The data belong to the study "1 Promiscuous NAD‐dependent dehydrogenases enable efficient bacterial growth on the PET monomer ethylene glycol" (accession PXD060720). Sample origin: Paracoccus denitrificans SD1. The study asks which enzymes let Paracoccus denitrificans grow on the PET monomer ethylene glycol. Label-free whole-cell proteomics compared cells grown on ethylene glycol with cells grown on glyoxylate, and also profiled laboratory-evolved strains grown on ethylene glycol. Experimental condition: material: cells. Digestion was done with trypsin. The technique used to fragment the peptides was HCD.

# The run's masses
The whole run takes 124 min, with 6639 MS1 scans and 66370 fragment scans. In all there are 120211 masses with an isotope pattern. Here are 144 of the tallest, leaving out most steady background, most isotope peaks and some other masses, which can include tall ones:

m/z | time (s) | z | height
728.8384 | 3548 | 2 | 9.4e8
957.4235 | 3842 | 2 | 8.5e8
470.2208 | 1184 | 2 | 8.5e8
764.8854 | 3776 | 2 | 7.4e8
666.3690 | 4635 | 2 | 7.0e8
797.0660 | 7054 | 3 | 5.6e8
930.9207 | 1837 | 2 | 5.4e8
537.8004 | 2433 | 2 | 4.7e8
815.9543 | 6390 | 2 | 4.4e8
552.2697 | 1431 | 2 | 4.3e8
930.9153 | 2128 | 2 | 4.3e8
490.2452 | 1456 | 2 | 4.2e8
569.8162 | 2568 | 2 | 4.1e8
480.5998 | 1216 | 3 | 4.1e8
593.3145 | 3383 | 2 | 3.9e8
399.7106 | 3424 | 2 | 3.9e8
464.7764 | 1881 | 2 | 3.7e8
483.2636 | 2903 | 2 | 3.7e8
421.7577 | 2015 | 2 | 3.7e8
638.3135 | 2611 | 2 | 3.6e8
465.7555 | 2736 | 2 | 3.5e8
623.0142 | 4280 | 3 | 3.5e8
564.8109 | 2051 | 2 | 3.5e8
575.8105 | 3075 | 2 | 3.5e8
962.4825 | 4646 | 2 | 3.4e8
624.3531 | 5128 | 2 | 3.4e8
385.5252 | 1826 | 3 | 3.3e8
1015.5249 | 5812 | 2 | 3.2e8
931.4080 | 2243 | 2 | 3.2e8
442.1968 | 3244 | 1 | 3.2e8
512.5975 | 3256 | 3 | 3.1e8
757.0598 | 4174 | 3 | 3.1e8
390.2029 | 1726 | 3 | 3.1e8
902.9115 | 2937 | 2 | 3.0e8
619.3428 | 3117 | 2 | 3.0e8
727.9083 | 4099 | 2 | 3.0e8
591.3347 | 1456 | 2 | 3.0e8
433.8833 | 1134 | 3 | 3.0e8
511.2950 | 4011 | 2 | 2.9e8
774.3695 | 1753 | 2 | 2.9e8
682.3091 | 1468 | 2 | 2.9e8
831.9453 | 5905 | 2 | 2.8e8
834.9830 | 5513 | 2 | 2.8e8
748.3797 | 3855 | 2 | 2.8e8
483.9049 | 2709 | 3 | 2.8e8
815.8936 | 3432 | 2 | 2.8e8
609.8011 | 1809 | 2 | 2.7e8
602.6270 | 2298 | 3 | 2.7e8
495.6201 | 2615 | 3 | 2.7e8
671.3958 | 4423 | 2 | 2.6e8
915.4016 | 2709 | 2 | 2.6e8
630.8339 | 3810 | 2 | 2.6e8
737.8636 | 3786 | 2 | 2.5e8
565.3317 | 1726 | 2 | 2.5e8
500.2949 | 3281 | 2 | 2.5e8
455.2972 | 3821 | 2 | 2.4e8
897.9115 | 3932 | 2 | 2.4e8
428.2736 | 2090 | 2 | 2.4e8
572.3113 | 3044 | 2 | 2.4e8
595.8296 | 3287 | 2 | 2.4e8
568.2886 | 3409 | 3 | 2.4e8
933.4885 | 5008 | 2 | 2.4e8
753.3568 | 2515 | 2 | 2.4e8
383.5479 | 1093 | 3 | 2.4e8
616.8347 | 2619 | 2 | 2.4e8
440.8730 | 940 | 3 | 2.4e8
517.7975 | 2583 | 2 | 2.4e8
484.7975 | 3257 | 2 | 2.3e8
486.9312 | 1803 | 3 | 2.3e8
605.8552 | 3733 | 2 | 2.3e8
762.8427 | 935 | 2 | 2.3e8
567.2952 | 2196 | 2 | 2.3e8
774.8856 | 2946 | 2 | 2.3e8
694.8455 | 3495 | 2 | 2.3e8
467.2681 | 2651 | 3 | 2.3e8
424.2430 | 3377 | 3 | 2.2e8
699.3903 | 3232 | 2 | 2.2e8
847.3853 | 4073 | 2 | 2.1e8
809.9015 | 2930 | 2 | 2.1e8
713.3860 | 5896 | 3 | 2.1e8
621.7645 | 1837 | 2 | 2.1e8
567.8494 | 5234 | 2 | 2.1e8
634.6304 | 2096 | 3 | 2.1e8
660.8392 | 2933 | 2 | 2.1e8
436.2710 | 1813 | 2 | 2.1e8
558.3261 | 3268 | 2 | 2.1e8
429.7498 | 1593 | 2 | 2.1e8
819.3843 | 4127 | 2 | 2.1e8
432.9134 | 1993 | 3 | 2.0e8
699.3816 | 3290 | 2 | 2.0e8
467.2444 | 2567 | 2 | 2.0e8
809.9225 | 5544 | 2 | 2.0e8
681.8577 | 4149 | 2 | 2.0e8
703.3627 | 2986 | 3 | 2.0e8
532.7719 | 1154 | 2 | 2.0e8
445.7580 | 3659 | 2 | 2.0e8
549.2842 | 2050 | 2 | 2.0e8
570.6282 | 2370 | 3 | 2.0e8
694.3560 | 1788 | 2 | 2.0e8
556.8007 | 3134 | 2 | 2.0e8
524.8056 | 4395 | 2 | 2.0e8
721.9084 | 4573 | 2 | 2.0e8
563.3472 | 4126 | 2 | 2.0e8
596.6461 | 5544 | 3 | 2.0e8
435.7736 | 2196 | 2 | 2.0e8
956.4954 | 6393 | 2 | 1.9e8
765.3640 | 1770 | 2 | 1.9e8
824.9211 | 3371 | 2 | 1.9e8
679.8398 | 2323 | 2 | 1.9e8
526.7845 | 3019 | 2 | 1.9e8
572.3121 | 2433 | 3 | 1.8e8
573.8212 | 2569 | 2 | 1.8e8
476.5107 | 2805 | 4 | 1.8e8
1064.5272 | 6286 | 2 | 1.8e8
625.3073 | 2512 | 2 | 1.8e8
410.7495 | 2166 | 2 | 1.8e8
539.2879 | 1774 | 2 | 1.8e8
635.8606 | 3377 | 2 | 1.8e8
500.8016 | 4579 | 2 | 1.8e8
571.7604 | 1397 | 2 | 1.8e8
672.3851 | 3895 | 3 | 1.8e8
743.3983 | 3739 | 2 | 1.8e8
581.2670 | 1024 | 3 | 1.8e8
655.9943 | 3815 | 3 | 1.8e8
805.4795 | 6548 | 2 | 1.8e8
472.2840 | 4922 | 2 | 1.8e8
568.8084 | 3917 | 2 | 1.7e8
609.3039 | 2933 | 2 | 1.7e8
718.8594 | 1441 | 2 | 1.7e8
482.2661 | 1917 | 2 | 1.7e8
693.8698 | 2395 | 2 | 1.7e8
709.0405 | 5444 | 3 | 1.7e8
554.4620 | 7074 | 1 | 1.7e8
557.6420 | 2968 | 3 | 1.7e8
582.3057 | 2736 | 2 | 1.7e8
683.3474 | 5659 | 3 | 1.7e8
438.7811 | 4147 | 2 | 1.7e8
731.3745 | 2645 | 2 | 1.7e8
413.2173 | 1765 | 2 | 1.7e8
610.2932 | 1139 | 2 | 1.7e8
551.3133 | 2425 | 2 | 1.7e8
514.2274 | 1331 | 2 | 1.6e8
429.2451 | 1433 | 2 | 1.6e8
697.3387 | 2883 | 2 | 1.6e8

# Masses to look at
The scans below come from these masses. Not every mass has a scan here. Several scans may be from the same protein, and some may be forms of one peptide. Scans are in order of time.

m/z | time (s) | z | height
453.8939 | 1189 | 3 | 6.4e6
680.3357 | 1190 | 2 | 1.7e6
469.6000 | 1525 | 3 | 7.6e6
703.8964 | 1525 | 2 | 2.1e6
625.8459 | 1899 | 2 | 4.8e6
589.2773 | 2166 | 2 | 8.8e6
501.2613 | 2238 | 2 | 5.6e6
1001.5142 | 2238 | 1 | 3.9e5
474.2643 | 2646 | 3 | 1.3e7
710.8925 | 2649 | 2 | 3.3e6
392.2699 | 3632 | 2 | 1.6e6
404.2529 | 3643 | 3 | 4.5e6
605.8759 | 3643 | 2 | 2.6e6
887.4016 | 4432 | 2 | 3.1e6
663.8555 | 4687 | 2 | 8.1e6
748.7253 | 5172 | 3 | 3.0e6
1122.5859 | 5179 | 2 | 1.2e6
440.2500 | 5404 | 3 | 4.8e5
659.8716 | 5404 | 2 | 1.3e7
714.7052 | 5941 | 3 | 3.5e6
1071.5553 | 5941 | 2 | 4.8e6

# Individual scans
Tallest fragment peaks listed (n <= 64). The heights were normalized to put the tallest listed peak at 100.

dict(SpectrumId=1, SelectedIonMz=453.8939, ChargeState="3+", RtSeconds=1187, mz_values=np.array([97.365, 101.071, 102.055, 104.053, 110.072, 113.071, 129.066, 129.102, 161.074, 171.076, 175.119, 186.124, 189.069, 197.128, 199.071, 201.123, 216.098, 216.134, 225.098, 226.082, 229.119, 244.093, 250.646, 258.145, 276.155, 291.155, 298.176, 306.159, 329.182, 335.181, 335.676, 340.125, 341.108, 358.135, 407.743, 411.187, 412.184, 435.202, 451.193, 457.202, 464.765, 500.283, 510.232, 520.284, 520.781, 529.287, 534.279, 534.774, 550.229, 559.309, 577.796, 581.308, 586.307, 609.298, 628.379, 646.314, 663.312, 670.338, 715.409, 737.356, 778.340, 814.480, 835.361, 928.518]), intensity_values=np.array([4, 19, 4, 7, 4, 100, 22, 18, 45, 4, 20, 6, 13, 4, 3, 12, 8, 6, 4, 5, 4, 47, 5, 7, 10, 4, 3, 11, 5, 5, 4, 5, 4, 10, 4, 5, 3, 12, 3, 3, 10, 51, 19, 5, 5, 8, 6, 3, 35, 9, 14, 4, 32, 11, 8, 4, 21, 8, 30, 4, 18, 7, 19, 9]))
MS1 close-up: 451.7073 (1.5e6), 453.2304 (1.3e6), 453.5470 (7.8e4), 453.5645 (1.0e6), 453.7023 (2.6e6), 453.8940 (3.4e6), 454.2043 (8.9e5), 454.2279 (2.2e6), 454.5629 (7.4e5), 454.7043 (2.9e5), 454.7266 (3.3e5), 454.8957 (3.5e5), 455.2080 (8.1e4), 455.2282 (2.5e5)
Sequence: GMNENVSKPLDR
Reliability: almost certain
Source protein: Octaprenyl diphosphate synthase (Pden_2031, A1B3M9)
Identified fragments: [(102.055, "E immonium"), (104.053, "M immonium"), (161.074, "a2"), (175.119, "y1"), (189.069, "b2"), (250.646, "y4 2+"), (340.125, "internal NEN-H2O"), (358.135, "internal NEN"), (407.743, "y7 2+"), (457.202, "internal NENV"), (464.765, "y8 2+"), (500.283, "y4"), (520.284, "y9-H2O 2+"), (520.781, "y9-H2O 2+ isotope"), (529.287, "y9 2+"), (577.796, "y10-NH3 2+"), (586.307, "y10 2+"), (628.379, "y5"), (715.409, "y6"), (814.480, "y7"), (928.518, "y8")]
Probably mixed in: AGDLDEMR (2+), giving b2 129.066, b3 244.093, y2 306.159, y3 435.202, y4 550.229, y5 663.312, y6 778.340, y7 835.361

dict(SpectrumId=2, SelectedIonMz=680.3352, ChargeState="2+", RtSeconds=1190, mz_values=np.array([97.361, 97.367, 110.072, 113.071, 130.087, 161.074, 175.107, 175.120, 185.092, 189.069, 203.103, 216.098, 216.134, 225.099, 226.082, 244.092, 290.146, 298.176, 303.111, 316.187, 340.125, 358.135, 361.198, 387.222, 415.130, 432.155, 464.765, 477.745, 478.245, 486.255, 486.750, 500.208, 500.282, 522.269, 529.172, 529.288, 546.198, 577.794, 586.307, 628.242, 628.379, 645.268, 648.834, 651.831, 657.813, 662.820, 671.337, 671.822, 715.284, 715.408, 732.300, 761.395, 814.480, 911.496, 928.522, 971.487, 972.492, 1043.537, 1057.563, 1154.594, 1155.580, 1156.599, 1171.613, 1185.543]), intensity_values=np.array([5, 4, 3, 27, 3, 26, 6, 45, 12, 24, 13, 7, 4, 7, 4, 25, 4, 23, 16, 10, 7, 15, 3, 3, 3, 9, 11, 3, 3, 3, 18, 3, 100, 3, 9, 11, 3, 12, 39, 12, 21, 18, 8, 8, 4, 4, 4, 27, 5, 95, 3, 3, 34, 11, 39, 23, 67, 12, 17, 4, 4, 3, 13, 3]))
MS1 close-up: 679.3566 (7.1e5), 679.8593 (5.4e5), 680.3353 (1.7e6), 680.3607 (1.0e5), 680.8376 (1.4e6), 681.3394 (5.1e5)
Same neutral mass as scan 1, in a different charge state and at about the same time. The peaks in common include scan 1's y4, y5, y6, y7, y8, y8 2+, y9 2+ and y10 2+.
Sequence: GMNENVSKPLDR
Reliability: almost certain
Source protein: Octaprenyl diphosphate synthase (Pden_2031, A1B3M9)
Identified fragments: [(161.074, "a2"), (175.120, "y1"), (189.069, "b2"), (216.098, "internal NE-CO"), (216.134, "internal SK"), (226.082, "internal NE-H2O"), (244.092, "internal NE"), (290.146, "y2"), (303.111, "b3"), (340.125, "internal NEN-H2O"), (358.135, "internal NEN"), (415.130, "b4-NH3"), (432.155, "b4"), (464.765, "y8 2+"), (500.282, "y4"), (529.172, "b5-NH3"), (529.288, "y9 2+"), (546.198, "b5"), (577.794, "y10-NH3 2+"), (586.307, "y10 2+"), (628.242, "b6-NH3"), (628.379, "y5"), (645.268, "b6"), (651.831, "y11 2+"), (671.337, "parent-H2O 2+"), (671.822, "parent-NH3 2+"), (715.408, "y6"), (732.300, "b7"), (814.480, "y7"), (911.496, "y8-NH3"), (928.522, "y8"), (1057.563, "y9"), (1171.613, "y10")]

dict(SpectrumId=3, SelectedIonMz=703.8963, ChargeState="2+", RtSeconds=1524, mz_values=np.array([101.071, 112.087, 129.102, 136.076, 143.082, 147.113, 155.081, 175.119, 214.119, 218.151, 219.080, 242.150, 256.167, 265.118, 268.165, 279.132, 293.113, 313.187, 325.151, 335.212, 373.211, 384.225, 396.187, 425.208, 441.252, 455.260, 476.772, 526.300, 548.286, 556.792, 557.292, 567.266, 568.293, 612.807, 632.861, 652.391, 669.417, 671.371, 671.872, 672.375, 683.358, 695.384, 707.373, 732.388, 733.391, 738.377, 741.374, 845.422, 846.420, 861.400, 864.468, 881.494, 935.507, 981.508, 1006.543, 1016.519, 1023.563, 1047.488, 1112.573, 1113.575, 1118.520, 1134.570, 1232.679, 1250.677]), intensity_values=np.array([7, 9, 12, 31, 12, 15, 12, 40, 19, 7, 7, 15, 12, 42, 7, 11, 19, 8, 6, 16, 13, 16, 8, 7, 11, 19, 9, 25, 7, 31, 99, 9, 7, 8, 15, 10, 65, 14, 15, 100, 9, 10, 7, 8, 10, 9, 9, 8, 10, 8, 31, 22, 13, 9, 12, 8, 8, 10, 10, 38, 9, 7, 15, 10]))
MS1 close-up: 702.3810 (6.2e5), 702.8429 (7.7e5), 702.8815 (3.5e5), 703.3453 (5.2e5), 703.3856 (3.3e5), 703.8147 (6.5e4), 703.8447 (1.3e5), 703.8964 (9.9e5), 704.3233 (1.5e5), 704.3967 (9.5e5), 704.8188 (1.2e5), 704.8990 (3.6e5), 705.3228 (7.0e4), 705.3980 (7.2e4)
Sequence: AALQAAPDQPLRR
Reliability: almost certain
Source protein: Octaprenyl diphosphate synthase (Pden_2031, A1B3M9)
Identified fragments: [(101.071, "Q immonium"), (112.087, "R-NH3 immonium"), (143.082, "b2"), (175.119, "y1"), (256.167, "b3"), (313.187, "internal ALQ"), (384.225, "b4"), (441.252, "y7 2+"), (455.260, "b5"), (476.772, "y8 2+"), (526.300, "b6"), (632.861, "y11 2+"), (652.391, "y5-NH3"), (669.417, "y5"), (695.384, "parent-NH3 2+"), (738.377, "b8"), (864.468, "y7-NH3"), (881.494, "y7"), (935.507, "y8-NH3"), (1006.543, "y9-NH3"), (1023.563, "y9"), (1232.679, "b12")]

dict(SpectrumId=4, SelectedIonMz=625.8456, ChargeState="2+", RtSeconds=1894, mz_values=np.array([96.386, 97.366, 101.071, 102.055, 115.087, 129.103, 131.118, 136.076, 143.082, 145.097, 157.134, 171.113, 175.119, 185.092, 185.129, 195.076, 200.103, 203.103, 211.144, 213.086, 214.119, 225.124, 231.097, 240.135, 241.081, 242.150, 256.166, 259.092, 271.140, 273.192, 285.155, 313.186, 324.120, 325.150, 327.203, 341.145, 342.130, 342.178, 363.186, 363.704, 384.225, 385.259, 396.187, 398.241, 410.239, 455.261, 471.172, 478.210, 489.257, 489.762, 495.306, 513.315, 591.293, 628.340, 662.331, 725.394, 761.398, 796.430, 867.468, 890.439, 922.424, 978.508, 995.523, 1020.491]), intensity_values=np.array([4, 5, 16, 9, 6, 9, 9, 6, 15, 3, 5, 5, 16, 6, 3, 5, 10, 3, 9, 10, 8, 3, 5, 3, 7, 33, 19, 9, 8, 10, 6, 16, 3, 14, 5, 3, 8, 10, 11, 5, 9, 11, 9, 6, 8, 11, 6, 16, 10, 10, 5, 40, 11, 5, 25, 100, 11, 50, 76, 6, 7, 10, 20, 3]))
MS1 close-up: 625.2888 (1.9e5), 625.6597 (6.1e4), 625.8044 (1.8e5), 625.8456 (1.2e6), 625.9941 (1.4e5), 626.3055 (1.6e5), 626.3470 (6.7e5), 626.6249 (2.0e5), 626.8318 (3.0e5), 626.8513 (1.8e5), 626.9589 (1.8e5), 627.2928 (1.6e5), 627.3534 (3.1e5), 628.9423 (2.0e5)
Compared with scan 3, this peptide measures about 156.10 Da lighter. Shared peaks include scan 3's b2, b3, b4, b5 and y1. Moved by the same mass: scan 3's y5 to 513.315 (y4 here), y7 to 725.394 (y6 here), y9 to 867.468 (y8 here).
Sequence: AALQAAPDQPLR
Reliability: almost certain
Source protein: Octaprenyl diphosphate synthase (Pden_2031, A1B3M9)
Identified fragments: [(101.071, "Q immonium"), (115.087, "a2"), (143.082, "b2"), (157.134, "internal AL-CO"), (175.119, "y1"), (185.092, "internal PD-CO"), (185.129, "internal AL"), (200.103, "internal QA"), (211.144, "internal PL"), (213.086, "internal PD"), (240.135, "internal AAP"), (242.150, "internal LQ"), (256.166, "b3"), (271.140, "internal QAA"), (313.186, "internal ALQ"), (341.145, "internal PDQ"), (384.225, "b4"), (385.259, "y3"), (455.261, "b5"), (489.257, "y9-H2O 2+"), (489.762, "y9-H2O 2+ isotope"), (495.306, "y4-H2O"), (513.315, "y4"), (628.340, "y5"), (725.394, "y6"), (796.430, "y7"), (867.468, "y8"), (978.508, "y9-NH3"), (995.523, "y9")]
Probably mixed in: ETEEVALDGMR (2+), giving b2 231.097, y4 478.210, y5 591.293, y6 662.331, y7 761.398, y8 890.439

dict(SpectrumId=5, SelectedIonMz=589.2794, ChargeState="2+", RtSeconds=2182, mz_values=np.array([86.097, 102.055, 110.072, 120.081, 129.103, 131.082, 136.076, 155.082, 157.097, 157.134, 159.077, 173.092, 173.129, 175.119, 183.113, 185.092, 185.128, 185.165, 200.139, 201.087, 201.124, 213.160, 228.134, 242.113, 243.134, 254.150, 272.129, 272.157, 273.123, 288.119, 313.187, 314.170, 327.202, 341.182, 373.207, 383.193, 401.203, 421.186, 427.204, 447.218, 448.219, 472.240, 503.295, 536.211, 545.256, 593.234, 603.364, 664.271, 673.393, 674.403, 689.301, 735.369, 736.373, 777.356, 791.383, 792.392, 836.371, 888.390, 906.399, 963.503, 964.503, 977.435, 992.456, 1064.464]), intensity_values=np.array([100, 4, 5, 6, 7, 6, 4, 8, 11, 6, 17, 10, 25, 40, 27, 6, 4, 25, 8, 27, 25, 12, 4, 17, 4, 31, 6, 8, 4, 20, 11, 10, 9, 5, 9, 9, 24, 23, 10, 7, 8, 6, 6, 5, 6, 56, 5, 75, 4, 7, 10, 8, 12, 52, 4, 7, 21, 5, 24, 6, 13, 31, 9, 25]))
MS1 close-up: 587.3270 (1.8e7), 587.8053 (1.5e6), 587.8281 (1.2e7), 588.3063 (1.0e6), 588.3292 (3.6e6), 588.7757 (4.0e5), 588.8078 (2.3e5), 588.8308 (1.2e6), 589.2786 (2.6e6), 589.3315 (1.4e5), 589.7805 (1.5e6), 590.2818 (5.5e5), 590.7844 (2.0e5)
Sequence: LSAELAGDMDR
Reliability: almost certain
Source protein: Octaprenyl diphosphate synthase (Pden_2031, A1B3M9)
Identified fragments: [(86.097, "L/I immonium"), (102.055, "E immonium"), (131.082, "internal SA-CO"), (157.134, "internal LA-CO"), (159.077, "internal SA"), (173.092, "internal AE-CO"), (173.129, "a2"), (175.119, "y1"), (183.113, "b2-H2O"), (185.128, "internal LA"), (201.087, "internal AE"), (201.124, "b2"), (243.134, "internal EL"), (254.150, "b3-H2O"), (272.157, "b3"), (288.119, "y5-H2O 2+"), (314.170, "internal AEL"), (373.207, "a4"), (383.193, "b4-H2O"), (401.203, "b4"), (421.186, "y3"), (536.211, "y4"), (593.234, "y5"), (664.271, "y6"), (777.356, "y7"), (888.390, "y8-H2O"), (906.399, "y8"), (977.435, "y9"), (1064.464, "y10")]
Probably mixed in: SPGVFFDHDR (2+), giving b2 185.092, b3 242.113, b4 341.182, y3 427.204, y5 689.301, y6 836.371, y8 992.456

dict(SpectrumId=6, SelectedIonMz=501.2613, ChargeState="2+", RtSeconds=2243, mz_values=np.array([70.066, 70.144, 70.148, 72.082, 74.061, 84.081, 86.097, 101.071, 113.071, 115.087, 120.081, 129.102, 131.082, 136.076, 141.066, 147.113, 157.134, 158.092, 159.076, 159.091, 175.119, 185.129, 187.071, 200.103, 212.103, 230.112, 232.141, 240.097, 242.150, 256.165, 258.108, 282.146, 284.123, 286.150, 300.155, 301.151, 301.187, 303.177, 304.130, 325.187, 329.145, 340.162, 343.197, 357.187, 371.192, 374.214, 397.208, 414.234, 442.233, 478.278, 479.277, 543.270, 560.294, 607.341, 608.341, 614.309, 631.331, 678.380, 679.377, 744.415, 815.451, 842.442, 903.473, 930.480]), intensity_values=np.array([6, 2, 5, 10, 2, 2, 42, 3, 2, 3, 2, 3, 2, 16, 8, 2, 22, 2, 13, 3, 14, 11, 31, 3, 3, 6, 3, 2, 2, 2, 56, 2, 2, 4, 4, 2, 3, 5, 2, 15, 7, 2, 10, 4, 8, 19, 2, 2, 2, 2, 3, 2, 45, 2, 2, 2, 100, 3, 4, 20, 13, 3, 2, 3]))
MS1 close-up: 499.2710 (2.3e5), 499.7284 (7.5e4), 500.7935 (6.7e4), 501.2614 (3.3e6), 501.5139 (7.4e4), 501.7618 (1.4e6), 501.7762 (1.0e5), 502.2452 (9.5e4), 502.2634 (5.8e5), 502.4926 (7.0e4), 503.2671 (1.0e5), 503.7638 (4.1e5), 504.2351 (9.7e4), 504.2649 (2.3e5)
Sequence: ADAIAWAQR
Reliability: almost certain
Source protein: Octaprenyl diphosphate synthase (Pden_2031, A1B3M9)
Identified fragments: [(86.097, "L/I immonium"), (101.071, "Q immonium"), (157.134, "internal AI-CO"), (158.092, "y1-NH3"), (159.076, "a2"), (159.091, "W immonium"), (175.119, "y1"), (185.129, "internal AI"), (187.071, "b2"), (200.103, "internal AQ"), (230.112, "a3"), (240.097, "b3-H2O"), (256.165, "internal AIA"), (258.108, "b3"), (286.150, "y2-NH3"), (300.155, "internal DAI"), (303.177, "y2"), (343.197, "a4"), (357.187, "y3-NH3"), (371.192, "b4"), (374.214, "y3"), (414.234, "a5"), (442.233, "b5"), (543.270, "y4-NH3"), (560.294, "y4"), (614.309, "y5-NH3"), (631.331, "y5"), (744.415, "y6"), (815.451, "y7"), (930.480, "y8")]

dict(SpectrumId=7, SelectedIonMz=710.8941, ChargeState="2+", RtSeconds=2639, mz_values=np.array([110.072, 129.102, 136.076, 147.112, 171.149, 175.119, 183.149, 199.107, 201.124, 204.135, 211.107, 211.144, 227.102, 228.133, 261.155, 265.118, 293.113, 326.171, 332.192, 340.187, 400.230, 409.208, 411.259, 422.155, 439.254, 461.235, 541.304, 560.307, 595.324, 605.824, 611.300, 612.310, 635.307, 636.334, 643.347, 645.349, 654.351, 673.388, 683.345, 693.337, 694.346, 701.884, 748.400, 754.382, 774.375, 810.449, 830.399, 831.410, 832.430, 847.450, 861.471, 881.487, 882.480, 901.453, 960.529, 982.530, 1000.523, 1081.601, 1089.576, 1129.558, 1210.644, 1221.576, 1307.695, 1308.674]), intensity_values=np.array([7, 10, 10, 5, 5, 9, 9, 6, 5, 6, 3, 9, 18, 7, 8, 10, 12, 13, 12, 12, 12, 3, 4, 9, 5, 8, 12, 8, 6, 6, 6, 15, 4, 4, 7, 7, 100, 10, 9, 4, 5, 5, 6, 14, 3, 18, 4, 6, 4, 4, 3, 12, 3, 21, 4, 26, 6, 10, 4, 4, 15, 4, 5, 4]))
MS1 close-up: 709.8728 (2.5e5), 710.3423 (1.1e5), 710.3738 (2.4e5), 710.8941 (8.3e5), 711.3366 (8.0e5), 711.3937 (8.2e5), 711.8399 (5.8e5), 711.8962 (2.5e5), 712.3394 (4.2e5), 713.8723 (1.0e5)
Sequence: IPEVTAHLVEAGGK
Reliability: almost certain
Source protein: Octaprenyl diphosphate synthase (Pden_2031, A1B3M9)
Identified fragments: [(110.072, "H immonium"), (129.102, "y1-H2O"), (147.112, "y1"), (183.149, "a2"), (199.107, "internal PE-CO"), (201.124, "internal VT"), (204.135, "y2"), (211.144, "b2"), (227.102, "internal PE"), (261.155, "y3"), (326.171, "internal PEV"), (332.192, "y4"), (340.187, "b3"), (411.259, "a4"), (439.254, "b4"), (461.235, "y5"), (541.304, "y11 2+"), (560.307, "y6"), (605.824, "y12 2+"), (645.349, "y13-H2O 2+"), (654.351, "y13 2+"), (673.388, "y7"), (701.884, "parent-H2O 2+"), (748.400, "b7"), (810.449, "y8"), (881.487, "y9"), (982.530, "y10"), (1081.601, "y11"), (1210.644, "y12"), (1307.695, "y13")]

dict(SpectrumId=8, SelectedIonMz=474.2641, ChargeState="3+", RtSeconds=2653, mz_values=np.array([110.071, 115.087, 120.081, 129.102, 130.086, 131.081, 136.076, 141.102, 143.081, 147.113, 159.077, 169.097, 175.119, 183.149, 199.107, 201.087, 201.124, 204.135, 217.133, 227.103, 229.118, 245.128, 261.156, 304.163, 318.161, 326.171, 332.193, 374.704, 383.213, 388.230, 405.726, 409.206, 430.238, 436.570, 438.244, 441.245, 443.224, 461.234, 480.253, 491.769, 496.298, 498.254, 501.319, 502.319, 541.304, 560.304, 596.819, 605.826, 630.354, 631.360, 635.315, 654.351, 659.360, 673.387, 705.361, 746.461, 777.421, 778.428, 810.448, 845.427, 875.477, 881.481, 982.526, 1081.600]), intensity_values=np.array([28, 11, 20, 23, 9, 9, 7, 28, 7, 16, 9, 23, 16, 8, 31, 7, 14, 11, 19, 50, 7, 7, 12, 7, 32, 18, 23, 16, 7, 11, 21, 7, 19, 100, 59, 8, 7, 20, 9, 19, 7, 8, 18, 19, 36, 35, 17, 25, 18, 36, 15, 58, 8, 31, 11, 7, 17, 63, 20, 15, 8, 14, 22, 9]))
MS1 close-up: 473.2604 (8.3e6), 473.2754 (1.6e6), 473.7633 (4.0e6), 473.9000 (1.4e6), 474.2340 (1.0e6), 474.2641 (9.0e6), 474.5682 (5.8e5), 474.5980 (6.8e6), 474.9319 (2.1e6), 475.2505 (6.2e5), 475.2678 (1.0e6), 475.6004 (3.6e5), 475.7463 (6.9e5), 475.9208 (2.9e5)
The same neutral mass as scan 7, in a different charge state and at about the same time. The peaks in common include that scan's y7, y8, y9, y10, y11, y11 2+, y12 2+ and y13 2+.
Sequence: IPEVTAHLVEAGGK
Reliability: almost certain
Source protein: Octaprenyl diphosphate synthase (Pden_2031, A1B3M9)
Identified fragments: [(110.071, "H immonium"), (129.102, "y1-H2O"), (130.086, "y1-NH3"), (131.081, "y3 2+"), (147.113, "y1"), (183.149, "a2"), (204.135, "y2"), (261.156, "y3"), (326.171, "internal PEV"), (332.193, "y4"), (374.704, "b7 2+"), (405.726, "y8 2+"), (436.570, "y13 3+"), (441.245, "y9 2+"), (443.224, "y5-H2O"), (461.234, "y5"), (491.769, "y10 2+"), (498.254, "internal PEVTA"), (541.304, "y11 2+"), (560.304, "y6"), (596.819, "y12-H2O 2+"), (605.826, "y12 2+"), (635.315, "internal PEVTAH"), (654.351, "y13 2+"), (673.387, "y7"), (810.448, "y8"), (881.481, "y9"), (982.526, "y10"), (1081.600, "y11")]

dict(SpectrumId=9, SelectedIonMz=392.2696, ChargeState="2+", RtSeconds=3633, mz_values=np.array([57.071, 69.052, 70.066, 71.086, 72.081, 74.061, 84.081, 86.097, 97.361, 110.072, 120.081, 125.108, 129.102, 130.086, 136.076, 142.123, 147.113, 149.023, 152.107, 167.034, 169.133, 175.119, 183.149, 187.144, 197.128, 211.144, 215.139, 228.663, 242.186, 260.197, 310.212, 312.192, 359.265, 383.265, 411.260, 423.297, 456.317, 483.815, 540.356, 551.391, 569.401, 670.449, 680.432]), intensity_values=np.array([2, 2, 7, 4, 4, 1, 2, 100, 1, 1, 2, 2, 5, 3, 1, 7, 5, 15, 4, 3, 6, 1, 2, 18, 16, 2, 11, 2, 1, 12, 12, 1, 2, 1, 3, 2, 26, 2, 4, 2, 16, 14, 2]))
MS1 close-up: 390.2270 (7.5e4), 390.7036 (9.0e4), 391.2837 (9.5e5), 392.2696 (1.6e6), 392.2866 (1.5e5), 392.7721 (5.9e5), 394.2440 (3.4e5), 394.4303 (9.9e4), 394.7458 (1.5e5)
Sequence: LTLPVIK
Reliability: almost certain
Source protein: Octaprenyl diphosphate synthase (Pden_2031, A1B3M9)
Identified fragments: [(70.066, "P immonium"), (72.081, "V immonium"), (74.061, "T immonium"), (84.081, "K-NH3 immonium"), (86.097, "L/I immonium"), (129.102, "y1-H2O"), (130.086, "y1-NH3"), (147.113, "y1"), (183.149, "internal LP-CO"), (187.144, "a2"), (197.128, "b2-H2O"), (211.144, "internal LP"), (215.139, "b2"), (228.663, "y4 2+"), (242.186, "y2-H2O"), (260.197, "y2"), (310.212, "b3-H2O"), (312.192, "internal TLP"), (359.265, "y3"), (383.265, "parent-H2O 2+"), (411.260, "internal TLPV"), (423.297, "internal LPVI"), (456.317, "y4"), (569.401, "y5"), (670.449, "y6")]

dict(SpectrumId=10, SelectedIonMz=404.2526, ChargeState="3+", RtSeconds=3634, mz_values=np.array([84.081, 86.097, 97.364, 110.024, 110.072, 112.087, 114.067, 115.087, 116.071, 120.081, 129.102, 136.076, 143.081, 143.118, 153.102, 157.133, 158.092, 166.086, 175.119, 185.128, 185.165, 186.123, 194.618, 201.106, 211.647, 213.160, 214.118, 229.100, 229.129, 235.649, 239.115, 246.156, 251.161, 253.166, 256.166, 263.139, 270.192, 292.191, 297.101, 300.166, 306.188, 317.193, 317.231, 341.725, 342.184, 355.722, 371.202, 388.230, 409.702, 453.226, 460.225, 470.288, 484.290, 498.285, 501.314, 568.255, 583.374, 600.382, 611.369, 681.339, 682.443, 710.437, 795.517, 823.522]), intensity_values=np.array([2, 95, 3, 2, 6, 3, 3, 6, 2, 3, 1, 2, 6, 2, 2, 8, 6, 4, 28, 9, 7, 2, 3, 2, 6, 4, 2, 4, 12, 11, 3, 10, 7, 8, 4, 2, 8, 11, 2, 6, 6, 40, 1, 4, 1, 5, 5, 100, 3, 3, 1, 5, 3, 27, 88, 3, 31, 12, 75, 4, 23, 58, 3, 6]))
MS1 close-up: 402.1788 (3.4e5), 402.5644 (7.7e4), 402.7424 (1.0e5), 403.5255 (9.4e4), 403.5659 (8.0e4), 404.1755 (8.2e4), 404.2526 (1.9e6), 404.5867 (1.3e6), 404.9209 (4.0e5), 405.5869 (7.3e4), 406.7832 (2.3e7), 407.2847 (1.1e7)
Sequence: LRPMLVLAAAR
Reliability: almost certain
Source protein: Octaprenyl diphosphate synthase (Pden_2031, A1B3M9)
Identified fragments: [(86.097, "L/I immonium"), (112.087, "R-NH3 immonium"), (115.087, "internal AA-CO"), (143.081, "internal AA"), (157.133, "internal LA-CO"), (158.092, "y1-NH3"), (175.119, "y1"), (185.128, "internal LA"), (185.165, "internal LV-CO"), (194.618, "y4 2+"), (201.106, "internal PM-CO"), (213.160, "internal LV"), (214.118, "internal AAA"), (229.100, "internal PM"), (229.129, "y2-NH3"), (246.156, "y2"), (251.161, "y5 2+"), (253.166, "b2-NH3"), (256.166, "internal LAA"), (270.192, "b2"), (300.166, "y3-NH3"), (306.188, "b5 2+"), (317.193, "y3"), (342.184, "internal PML"), (355.722, "b6 2+"), (371.202, "y4-NH3"), (388.230, "y4"), (470.288, "a4"), (484.290, "y5-NH3"), (498.285, "b4"), (501.314, "y5"), (583.374, "a5"), (600.382, "y6"), (611.369, "b5"), (682.443, "a6"), (710.437, "b6"), (823.522, "b7")]

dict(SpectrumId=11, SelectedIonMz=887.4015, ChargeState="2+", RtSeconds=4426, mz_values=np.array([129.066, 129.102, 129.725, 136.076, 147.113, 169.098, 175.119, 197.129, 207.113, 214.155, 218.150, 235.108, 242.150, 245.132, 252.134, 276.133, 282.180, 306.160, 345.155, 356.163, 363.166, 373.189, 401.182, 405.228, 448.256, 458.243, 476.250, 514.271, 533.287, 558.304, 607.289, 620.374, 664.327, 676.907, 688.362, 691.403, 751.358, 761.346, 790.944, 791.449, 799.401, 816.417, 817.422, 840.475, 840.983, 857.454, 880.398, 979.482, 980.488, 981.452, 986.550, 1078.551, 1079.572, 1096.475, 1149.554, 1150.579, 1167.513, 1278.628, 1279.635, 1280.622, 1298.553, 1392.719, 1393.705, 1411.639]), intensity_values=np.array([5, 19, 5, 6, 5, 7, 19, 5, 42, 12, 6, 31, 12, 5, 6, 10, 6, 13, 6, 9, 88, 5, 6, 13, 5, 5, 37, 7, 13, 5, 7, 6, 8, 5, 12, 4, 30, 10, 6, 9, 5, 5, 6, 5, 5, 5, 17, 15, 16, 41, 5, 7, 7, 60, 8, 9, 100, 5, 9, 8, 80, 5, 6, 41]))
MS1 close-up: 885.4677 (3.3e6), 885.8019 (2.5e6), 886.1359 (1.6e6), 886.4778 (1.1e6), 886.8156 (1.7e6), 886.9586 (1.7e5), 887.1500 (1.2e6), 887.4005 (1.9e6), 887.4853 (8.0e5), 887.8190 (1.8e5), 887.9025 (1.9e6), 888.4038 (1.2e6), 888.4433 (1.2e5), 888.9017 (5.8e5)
Sequence: SFQLMADTESMQVMR
Reliability: almost certain
Source protein: Octaprenyl diphosphate synthase (Pden_2031, A1B3M9)
Identified fragments: [(175.119, "y1"), (207.113, "a2"), (214.155, "internal QL-CO"), (235.108, "b2"), (242.150, "internal QL"), (245.132, "internal LM"), (276.133, "internal FQ"), (306.160, "y2"), (345.155, "b3-H2O"), (363.166, "b3"), (373.189, "internal QLM"), (405.228, "y3"), (448.256, "a4"), (458.243, "b4-H2O"), (476.250, "b4"), (533.287, "y4"), (607.289, "b5"), (664.327, "y5"), (751.358, "y6"), (761.346, "y13-H2O 2+"), (880.398, "y7"), (981.452, "y8"), (1096.475, "y9"), (1167.513, "y10"), (1298.553, "y11"), (1411.639, "y12")]

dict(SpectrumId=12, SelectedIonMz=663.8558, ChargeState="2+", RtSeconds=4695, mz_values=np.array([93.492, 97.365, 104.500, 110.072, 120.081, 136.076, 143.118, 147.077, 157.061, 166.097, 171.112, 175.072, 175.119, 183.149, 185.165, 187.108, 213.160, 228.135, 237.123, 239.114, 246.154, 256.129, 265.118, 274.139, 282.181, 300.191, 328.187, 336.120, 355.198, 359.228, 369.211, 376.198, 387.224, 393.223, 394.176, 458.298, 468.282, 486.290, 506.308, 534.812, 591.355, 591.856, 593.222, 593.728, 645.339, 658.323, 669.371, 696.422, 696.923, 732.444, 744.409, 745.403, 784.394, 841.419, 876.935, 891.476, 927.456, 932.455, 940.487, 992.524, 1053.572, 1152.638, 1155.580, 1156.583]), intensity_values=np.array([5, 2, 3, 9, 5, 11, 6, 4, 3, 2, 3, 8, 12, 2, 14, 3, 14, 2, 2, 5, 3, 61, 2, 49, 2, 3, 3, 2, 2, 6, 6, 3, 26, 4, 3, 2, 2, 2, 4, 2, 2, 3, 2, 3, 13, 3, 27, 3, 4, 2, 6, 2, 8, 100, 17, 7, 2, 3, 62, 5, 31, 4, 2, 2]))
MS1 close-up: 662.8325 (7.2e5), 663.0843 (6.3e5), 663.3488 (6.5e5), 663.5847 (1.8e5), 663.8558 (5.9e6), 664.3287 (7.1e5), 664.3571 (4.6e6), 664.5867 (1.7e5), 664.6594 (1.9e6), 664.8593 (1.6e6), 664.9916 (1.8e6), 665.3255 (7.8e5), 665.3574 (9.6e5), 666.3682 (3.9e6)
Sequence: SSVLVGDYLFAR
Reliability: almost certain
Source protein: Octaprenyl diphosphate synthase (Pden_2031, A1B3M9)
Identified fragments: [(120.081, "F immonium"), (136.076, "Y immonium"), (147.077, "a2"), (157.061, "b2-H2O"), (175.072, "b2"), (175.119, "y1"), (185.165, "internal VL-CO"), (187.108, "internal SV"), (213.160, "internal VL"), (246.154, "y2"), (256.129, "b3-H2O"), (274.139, "b3"), (282.181, "internal SVL-H2O"), (300.191, "internal SVL"), (336.120, "internal GDY"), (359.228, "a4"), (369.211, "b4-H2O"), (376.198, "y3-NH3"), (387.224, "b4"), (393.223, "y3"), (458.298, "a5"), (468.282, "b5-H2O"), (486.290, "b5"), (506.308, "y4"), (669.371, "y5"), (784.394, "y6"), (841.419, "y7"), (940.487, "y8"), (1053.572, "y9"), (1152.638, "y10")]

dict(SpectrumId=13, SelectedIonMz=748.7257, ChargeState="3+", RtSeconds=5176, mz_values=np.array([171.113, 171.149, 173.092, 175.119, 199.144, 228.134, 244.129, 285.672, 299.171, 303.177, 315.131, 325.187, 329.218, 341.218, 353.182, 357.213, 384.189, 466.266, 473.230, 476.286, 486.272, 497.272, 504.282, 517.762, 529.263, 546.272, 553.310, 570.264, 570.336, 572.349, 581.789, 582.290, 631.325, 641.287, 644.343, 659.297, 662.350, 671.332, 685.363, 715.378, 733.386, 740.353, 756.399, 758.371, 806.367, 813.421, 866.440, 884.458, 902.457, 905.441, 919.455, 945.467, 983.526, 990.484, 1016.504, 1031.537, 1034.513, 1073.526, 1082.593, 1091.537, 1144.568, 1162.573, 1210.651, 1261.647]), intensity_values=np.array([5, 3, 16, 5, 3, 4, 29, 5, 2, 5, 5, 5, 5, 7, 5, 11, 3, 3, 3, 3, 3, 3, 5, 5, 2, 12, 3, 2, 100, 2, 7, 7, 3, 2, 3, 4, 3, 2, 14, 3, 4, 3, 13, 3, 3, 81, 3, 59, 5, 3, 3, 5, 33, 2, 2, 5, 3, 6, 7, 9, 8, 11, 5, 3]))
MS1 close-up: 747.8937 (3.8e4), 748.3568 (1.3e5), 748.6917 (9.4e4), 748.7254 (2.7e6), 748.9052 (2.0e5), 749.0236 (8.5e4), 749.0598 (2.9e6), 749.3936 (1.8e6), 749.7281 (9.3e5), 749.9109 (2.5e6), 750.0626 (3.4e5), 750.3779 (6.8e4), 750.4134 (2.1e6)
Sequence: TAALFSAATEAGAVVAGADPAVQR
Reliability: almost certain
Source protein: Octaprenyl diphosphate synthase (Pden_2031, A1B3M9)
Identified fragments: [(171.113, "internal AV"), (171.149, "internal VV-CO"), (173.092, "b2"), (175.119, "y1"), (199.144, "internal VV"), (228.134, "internal VQ"), (244.129, "b3"), (285.672, "y5 2+"), (299.171, "internal AVQ"), (303.177, "y2"), (315.131, "internal AGAD"), (329.218, "a4"), (341.218, "internal AVVA"), (357.213, "b4"), (476.286, "a5"), (486.272, "b5-H2O"), (504.282, "b5"), (553.310, "y5-NH3"), (570.336, "y5"), (644.343, "b7-H2O"), (662.350, "b7"), (685.363, "y6"), (715.378, "b8-H2O"), (733.386, "b8"), (756.399, "y7"), (813.421, "y8"), (866.440, "y9-H2O"), (884.458, "y9"), (945.467, "b10-H2O"), (983.526, "y10"), (1016.504, "b11-H2O"), (1034.513, "b11"), (1073.526, "b12-H2O"), (1082.593, "y11"), (1091.537, "b12"), (1144.568, "b13-H2O"), (1162.573, "b13"), (1210.651, "y13"), (1261.647, "b14")]

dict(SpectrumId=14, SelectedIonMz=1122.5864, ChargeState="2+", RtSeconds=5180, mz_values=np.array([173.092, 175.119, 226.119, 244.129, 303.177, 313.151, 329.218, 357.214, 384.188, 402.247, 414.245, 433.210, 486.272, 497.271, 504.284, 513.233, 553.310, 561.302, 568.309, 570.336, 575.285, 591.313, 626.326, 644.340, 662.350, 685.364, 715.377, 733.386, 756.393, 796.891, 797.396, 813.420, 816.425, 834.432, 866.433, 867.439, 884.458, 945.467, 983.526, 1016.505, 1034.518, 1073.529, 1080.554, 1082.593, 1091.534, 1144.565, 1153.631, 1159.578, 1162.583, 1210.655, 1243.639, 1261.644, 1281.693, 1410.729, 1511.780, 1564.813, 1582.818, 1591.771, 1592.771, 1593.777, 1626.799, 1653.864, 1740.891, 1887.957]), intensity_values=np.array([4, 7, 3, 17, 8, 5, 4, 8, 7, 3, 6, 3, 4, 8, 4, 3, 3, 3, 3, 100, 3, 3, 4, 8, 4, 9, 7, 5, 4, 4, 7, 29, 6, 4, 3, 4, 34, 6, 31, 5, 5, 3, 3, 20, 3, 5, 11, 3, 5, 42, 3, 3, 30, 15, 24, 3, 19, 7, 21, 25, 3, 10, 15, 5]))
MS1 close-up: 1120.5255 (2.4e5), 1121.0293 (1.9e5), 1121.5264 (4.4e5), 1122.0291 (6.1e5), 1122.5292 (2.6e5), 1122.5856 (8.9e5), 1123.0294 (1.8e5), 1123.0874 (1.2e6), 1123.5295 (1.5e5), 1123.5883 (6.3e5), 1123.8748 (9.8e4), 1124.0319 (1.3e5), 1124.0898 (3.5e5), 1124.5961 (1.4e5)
The same neutral mass as scan 13, in a different charge state and at about the same time. Recurring here: that scan's y5, y6, y7, y8, y9, y10, y11 and y13.
Sequence: TAALFSAATEAGAVVAGADPAVQR
Reliability: almost certain
Source protein: Octaprenyl diphosphate synthase (Pden_2031, A1B3M9)
Identified fragments: [(173.092, "b2"), (175.119, "y1"), (226.119, "b3-H2O"), (244.129, "b3"), (303.177, "y2"), (329.218, "a4"), (357.214, "b4"), (402.247, "y3"), (486.272, "b5-H2O"), (504.284, "b5"), (553.310, "y5-NH3"), (568.309, "y12-H2O 2+"), (570.336, "y5"), (591.313, "b6"), (644.340, "b7-H2O"), (662.350, "b7"), (685.364, "y6"), (715.377, "b8-H2O"), (733.386, "b8"), (756.393, "y7"), (813.420, "y8"), (816.425, "b9-H2O"), (834.432, "b9"), (867.439, "y9-NH3"), (884.458, "y9"), (945.467, "b10-H2O"), (983.526, "y10"), (1016.505, "b11-H2O"), (1034.518, "b11"), (1073.529, "b12-H2O"), (1082.593, "y11"), (1091.534, "b12"), (1144.565, "b13-H2O"), (1153.631, "y12"), (1162.583, "b13"), (1210.655, "y13"), (1243.639, "b14-H2O"), (1261.644, "b14"), (1281.693, "y14"), (1410.729, "y15"), (1511.780, "y16"), (1564.813, "y17-H2O"), (1582.818, "y17"), (1653.864, "y18"), (1740.891, "y19"), (1887.957, "y20")]

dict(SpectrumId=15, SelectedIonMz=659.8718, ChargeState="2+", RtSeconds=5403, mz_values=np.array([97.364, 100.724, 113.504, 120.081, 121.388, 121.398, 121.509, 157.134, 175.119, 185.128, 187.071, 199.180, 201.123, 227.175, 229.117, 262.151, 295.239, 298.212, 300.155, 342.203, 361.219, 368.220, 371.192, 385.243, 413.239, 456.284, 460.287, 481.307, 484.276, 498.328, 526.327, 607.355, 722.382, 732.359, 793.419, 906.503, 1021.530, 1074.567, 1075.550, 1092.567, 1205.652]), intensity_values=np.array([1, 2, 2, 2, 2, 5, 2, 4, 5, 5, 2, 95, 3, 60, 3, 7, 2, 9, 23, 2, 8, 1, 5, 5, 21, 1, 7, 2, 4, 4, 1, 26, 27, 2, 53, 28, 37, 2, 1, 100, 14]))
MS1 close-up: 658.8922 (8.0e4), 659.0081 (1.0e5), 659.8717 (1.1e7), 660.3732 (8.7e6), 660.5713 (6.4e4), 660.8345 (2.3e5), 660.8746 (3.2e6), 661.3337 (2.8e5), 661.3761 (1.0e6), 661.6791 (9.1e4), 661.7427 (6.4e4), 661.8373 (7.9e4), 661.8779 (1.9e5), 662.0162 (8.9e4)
Sequence: ILADLADFVVSR
Reliability: almost certain
Source protein: Octaprenyl diphosphate synthase (Pden_2031, A1B3M9)
Identified fragments: [(120.081, "F immonium"), (157.134, "internal LA-CO"), (175.119, "y1"), (185.128, "internal LA"), (187.071, "internal AD"), (199.180, "a2"), (201.123, "internal DL-CO"), (227.175, "b2"), (229.117, "internal DL"), (262.151, "y2"), (298.212, "b3"), (300.155, "internal LAD"), (361.219, "y3"), (371.192, "internal ADLA"), (385.243, "a4"), (413.239, "b4"), (460.287, "y4"), (498.328, "a5"), (526.327, "b5"), (607.355, "y5"), (722.382, "y6"), (793.419, "y7"), (906.503, "y8"), (1021.530, "y9"), (1075.550, "y10-NH3"), (1092.567, "y10"), (1205.652, "y11")]

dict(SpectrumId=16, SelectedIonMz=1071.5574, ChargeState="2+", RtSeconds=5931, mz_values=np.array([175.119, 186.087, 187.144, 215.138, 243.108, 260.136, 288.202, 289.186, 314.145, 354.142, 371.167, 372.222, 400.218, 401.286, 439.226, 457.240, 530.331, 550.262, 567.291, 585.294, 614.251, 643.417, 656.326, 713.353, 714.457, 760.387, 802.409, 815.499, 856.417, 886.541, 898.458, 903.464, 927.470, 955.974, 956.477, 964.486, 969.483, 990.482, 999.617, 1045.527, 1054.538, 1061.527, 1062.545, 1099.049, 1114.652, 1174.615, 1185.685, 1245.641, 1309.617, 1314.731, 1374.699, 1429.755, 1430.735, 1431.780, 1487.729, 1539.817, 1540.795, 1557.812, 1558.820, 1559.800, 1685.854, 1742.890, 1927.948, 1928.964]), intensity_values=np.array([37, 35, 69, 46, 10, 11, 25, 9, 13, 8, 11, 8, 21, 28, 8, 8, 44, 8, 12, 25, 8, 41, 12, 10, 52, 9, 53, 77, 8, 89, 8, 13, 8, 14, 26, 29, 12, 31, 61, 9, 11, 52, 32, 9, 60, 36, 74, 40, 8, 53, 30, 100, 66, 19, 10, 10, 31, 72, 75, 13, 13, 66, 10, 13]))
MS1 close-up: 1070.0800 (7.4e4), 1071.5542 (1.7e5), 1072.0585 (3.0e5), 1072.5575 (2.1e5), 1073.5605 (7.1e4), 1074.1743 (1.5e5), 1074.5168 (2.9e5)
Sequence: TIGQGQQDEADLATALEILR
Reliability: almost certain
Source protein: Octaprenyl diphosphate synthase (Pden_2031, A1B3M9)
Identified fragments: [(175.119, "y1"), (186.087, "internal GQ"), (187.144, "a2"), (215.138, "b2"), (243.108, "internal GQG"), (288.202, "y2"), (314.145, "internal QGQ"), (371.167, "internal GQGQ"), (372.222, "a4"), (400.218, "b4"), (401.286, "y3"), (439.226, "b5-H2O"), (457.240, "b5"), (530.331, "y4"), (567.291, "b6-H2O"), (585.294, "b6"), (643.417, "y5"), (713.353, "b7"), (714.457, "y6"), (815.499, "y7"), (886.541, "y8"), (927.470, "y17-NH3 2+"), (955.974, "y18-NH3 2+"), (956.477, "y18-NH3 2+ isotope"), (964.486, "y18 2+"), (999.617, "y9"), (1062.545, "parent-H2O 2+"), (1114.652, "y10"), (1185.685, "y11"), (1309.617, "b13-H2O"), (1314.731, "y12"), (1429.755, "y13"), (1539.817, "y14-H2O"), (1540.795, "y14-NH3"), (1557.812, "y14"), (1558.820, "y14 isotope"), (1685.854, "y15"), (1742.890, "y16"), (1927.948, "y18"), (1928.964, "y18 isotope")]

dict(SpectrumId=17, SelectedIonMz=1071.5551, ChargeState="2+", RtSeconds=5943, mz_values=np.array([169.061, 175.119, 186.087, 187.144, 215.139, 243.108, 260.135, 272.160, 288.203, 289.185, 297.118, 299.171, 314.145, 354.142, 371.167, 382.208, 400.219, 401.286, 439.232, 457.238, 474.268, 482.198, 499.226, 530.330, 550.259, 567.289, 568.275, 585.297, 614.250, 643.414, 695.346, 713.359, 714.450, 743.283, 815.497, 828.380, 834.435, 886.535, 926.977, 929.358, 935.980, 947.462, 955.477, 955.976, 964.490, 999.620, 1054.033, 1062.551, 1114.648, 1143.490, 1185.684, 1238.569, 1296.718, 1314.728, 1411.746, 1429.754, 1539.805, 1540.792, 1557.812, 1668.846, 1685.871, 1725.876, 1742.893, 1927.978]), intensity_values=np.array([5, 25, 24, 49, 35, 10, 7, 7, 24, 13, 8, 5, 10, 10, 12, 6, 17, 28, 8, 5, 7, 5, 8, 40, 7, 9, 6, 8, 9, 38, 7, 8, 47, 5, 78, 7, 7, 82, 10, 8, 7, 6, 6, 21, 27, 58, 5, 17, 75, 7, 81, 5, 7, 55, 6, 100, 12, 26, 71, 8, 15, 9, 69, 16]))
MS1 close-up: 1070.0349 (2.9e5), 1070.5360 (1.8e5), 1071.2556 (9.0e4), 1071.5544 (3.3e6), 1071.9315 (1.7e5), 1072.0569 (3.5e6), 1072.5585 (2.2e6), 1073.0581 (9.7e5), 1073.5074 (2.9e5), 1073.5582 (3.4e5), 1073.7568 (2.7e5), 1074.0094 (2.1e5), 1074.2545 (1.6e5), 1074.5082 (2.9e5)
Same precursor as scan 16 and at about the same time. Shared peaks include scan 16's y11, y12, y13, y14, y15, y16, y18 and y18 2+.
Sequence: TIGQGQQDEADLATALEILR
Reliability: almost certain
Source protein: Octaprenyl diphosphate synthase (Pden_2031, A1B3M9)
Identified fragments: [(175.119, "y1"), (186.087, "internal GQ"), (187.144, "a2"), (215.139, "b2"), (243.108, "internal GQG"), (272.160, "b3"), (288.203, "y2"), (299.171, "internal IGQ"), (314.145, "internal QGQ"), (371.167, "internal GQGQ"), (382.208, "b4-H2O"), (400.219, "b4"), (401.286, "y3"), (439.232, "b5-H2O"), (457.238, "b5"), (530.330, "y4"), (567.289, "b6-H2O"), (568.275, "b6-NH3"), (585.297, "b6"), (643.414, "y5"), (695.346, "b7-H2O"), (713.359, "b7"), (714.450, "y6"), (815.497, "y7"), (828.380, "b8"), (834.435, "y15-H2O 2+"), (886.535, "y8"), (926.977, "y17-H2O 2+"), (935.980, "y17 2+"), (955.477, "y18-H2O 2+"), (955.976, "y18-NH3 2+"), (964.490, "y18 2+"), (999.620, "y9"), (1062.551, "parent-H2O 2+"), (1114.648, "y10"), (1143.490, "b11"), (1185.684, "y11"), (1238.569, "b12-H2O"), (1296.718, "y12-H2O"), (1314.728, "y12"), (1411.746, "y13-H2O"), (1429.754, "y13"), (1539.805, "y14-H2O"), (1540.792, "y14-NH3"), (1557.812, "y14"), (1668.846, "y15-NH3"), (1685.871, "y15"), (1725.876, "y16-NH3"), (1742.893, "y16"), (1927.978, "y18")]

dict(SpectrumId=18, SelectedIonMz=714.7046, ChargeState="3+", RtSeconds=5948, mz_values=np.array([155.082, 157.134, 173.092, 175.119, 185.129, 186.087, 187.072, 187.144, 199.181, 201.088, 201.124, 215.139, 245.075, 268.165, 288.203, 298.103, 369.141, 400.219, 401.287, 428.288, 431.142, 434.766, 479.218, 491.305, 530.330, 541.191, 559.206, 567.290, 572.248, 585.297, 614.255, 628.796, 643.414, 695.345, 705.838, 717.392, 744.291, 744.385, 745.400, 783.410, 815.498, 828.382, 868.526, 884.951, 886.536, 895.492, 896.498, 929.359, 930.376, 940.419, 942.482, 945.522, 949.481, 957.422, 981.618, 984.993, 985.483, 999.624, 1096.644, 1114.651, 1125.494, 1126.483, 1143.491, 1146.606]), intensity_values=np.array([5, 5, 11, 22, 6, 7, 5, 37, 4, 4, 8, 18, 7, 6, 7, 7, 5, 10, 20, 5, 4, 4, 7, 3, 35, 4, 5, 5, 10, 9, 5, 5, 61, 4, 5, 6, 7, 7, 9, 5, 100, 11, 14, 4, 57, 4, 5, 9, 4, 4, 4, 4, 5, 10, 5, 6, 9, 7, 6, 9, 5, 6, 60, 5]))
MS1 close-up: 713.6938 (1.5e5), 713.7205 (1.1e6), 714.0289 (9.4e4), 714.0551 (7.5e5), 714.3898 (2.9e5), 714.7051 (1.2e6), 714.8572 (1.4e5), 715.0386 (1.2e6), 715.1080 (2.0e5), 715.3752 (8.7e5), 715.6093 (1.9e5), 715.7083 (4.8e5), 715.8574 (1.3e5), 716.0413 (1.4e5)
Same neutral mass as scan 17, in a different charge state and at about the same time. Shared peaks include scan 17's y2, y3, y4, y5, y7, y8, y9 and y10.
Sequence: TIGQGQQDEADLATALEILR
Reliability: almost certain
Source protein: Octaprenyl diphosphate synthase (Pden_2031, A1B3M9)
Identified fragments: [(155.082, "internal AT-H2O"), (157.134, "internal LA-CO"), (173.092, "internal AT"), (175.119, "y1"), (185.129, "internal LA"), (186.087, "internal GQ"), (187.072, "internal AD"), (187.144, "a2"), (201.088, "internal EA"), (215.139, "b2"), (245.075, "internal DE"), (288.203, "y2"), (400.219, "b4"), (401.287, "y3"), (431.142, "internal DEAD"), (434.766, "y8-H2O 2+"), (491.305, "y9-H2O 2+"), (530.330, "y4"), (567.290, "b6-H2O"), (585.297, "b6"), (643.414, "y5"), (695.345, "b7-H2O"), (815.498, "y7"), (828.382, "b8"), (868.526, "y8-H2O"), (886.536, "y8"), (957.422, "b9"), (981.618, "y9-H2O"), (999.624, "y9"), (1096.644, "y10-H2O"), (1114.651, "y10"), (1143.491, "b11")]

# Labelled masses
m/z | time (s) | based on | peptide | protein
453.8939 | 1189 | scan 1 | GMNENVSKPLDR | Octaprenyl diphosphate synthase (A1B3M9)
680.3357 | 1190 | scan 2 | GMNENVSKPLDR | Octaprenyl diphosphate synthase (A1B3M9)
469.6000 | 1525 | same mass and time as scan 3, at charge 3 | AALQAAPDQPLRR | Octaprenyl diphosphate synthase (A1B3M9)
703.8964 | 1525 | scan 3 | AALQAAPDQPLRR | Octaprenyl diphosphate synthase (A1B3M9)
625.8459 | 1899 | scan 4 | AALQAAPDQPLR | Octaprenyl diphosphate synthase (A1B3M9)
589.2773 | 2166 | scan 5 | LSAELAGDMDR | Octaprenyl diphosphate synthase (A1B3M9)
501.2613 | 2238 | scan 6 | ADAIAWAQR | Octaprenyl diphosphate synthase (A1B3M9)
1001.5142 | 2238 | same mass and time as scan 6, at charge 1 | ADAIAWAQR | Octaprenyl diphosphate synthase (A1B3M9)
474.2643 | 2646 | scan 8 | IPEVTAHLVEAGGK | Octaprenyl diphosphate synthase (A1B3M9)
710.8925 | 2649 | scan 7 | IPEVTAHLVEAGGK | Octaprenyl diphosphate synthase (A1B3M9)
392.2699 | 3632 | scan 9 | LTLPVIK | Octaprenyl diphosphate synthase (A1B3M9)
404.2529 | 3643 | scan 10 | LRPMLVLAAAR | Octaprenyl diphosphate synthase (A1B3M9)
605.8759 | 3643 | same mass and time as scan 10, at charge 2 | LRPMLVLAAAR | Octaprenyl diphosphate synthase (A1B3M9)
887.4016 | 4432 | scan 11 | SFQLMADTESMQVMR | Octaprenyl diphosphate synthase (A1B3M9)
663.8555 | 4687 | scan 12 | SSVLVGDYLFAR | Octaprenyl diphosphate synthase (A1B3M9)
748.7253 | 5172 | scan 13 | TAALFSAATEAGAVVAGADPAVQR | Octaprenyl diphosphate synthase (A1B3M9)
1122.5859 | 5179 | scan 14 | TAALFSAATEAGAVVAGADPAVQR | Octaprenyl diphosphate synthase (A1B3M9)
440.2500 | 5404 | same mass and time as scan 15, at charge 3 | ILADLADFVVSR | Octaprenyl diphosphate synthase (A1B3M9)
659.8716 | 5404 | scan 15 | ILADLADFVVSR | Octaprenyl diphosphate synthase (A1B3M9)
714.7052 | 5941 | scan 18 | TIGQGQQDEADLATALEILR | Octaprenyl diphosphate synthase (A1B3M9)
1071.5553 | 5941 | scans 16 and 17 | TIGQGQQDEADLATALEILR | Octaprenyl diphosphate synthase (A1B3M9)

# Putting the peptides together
- Scans 1, 2, 3, 4, 5, 6, 7, 8, 9, 10, 11, 12, 13, 14, 15, 16, 17 and 18: 13 peptides of Octaprenyl diphosphate synthase (Pden_2031, A1B3M9). These scans cover residues 2-24, 41-54, 56-66, 116-142, 180-203, 245-251, 267-286, 296-304 and 307-331 of its 333 residues.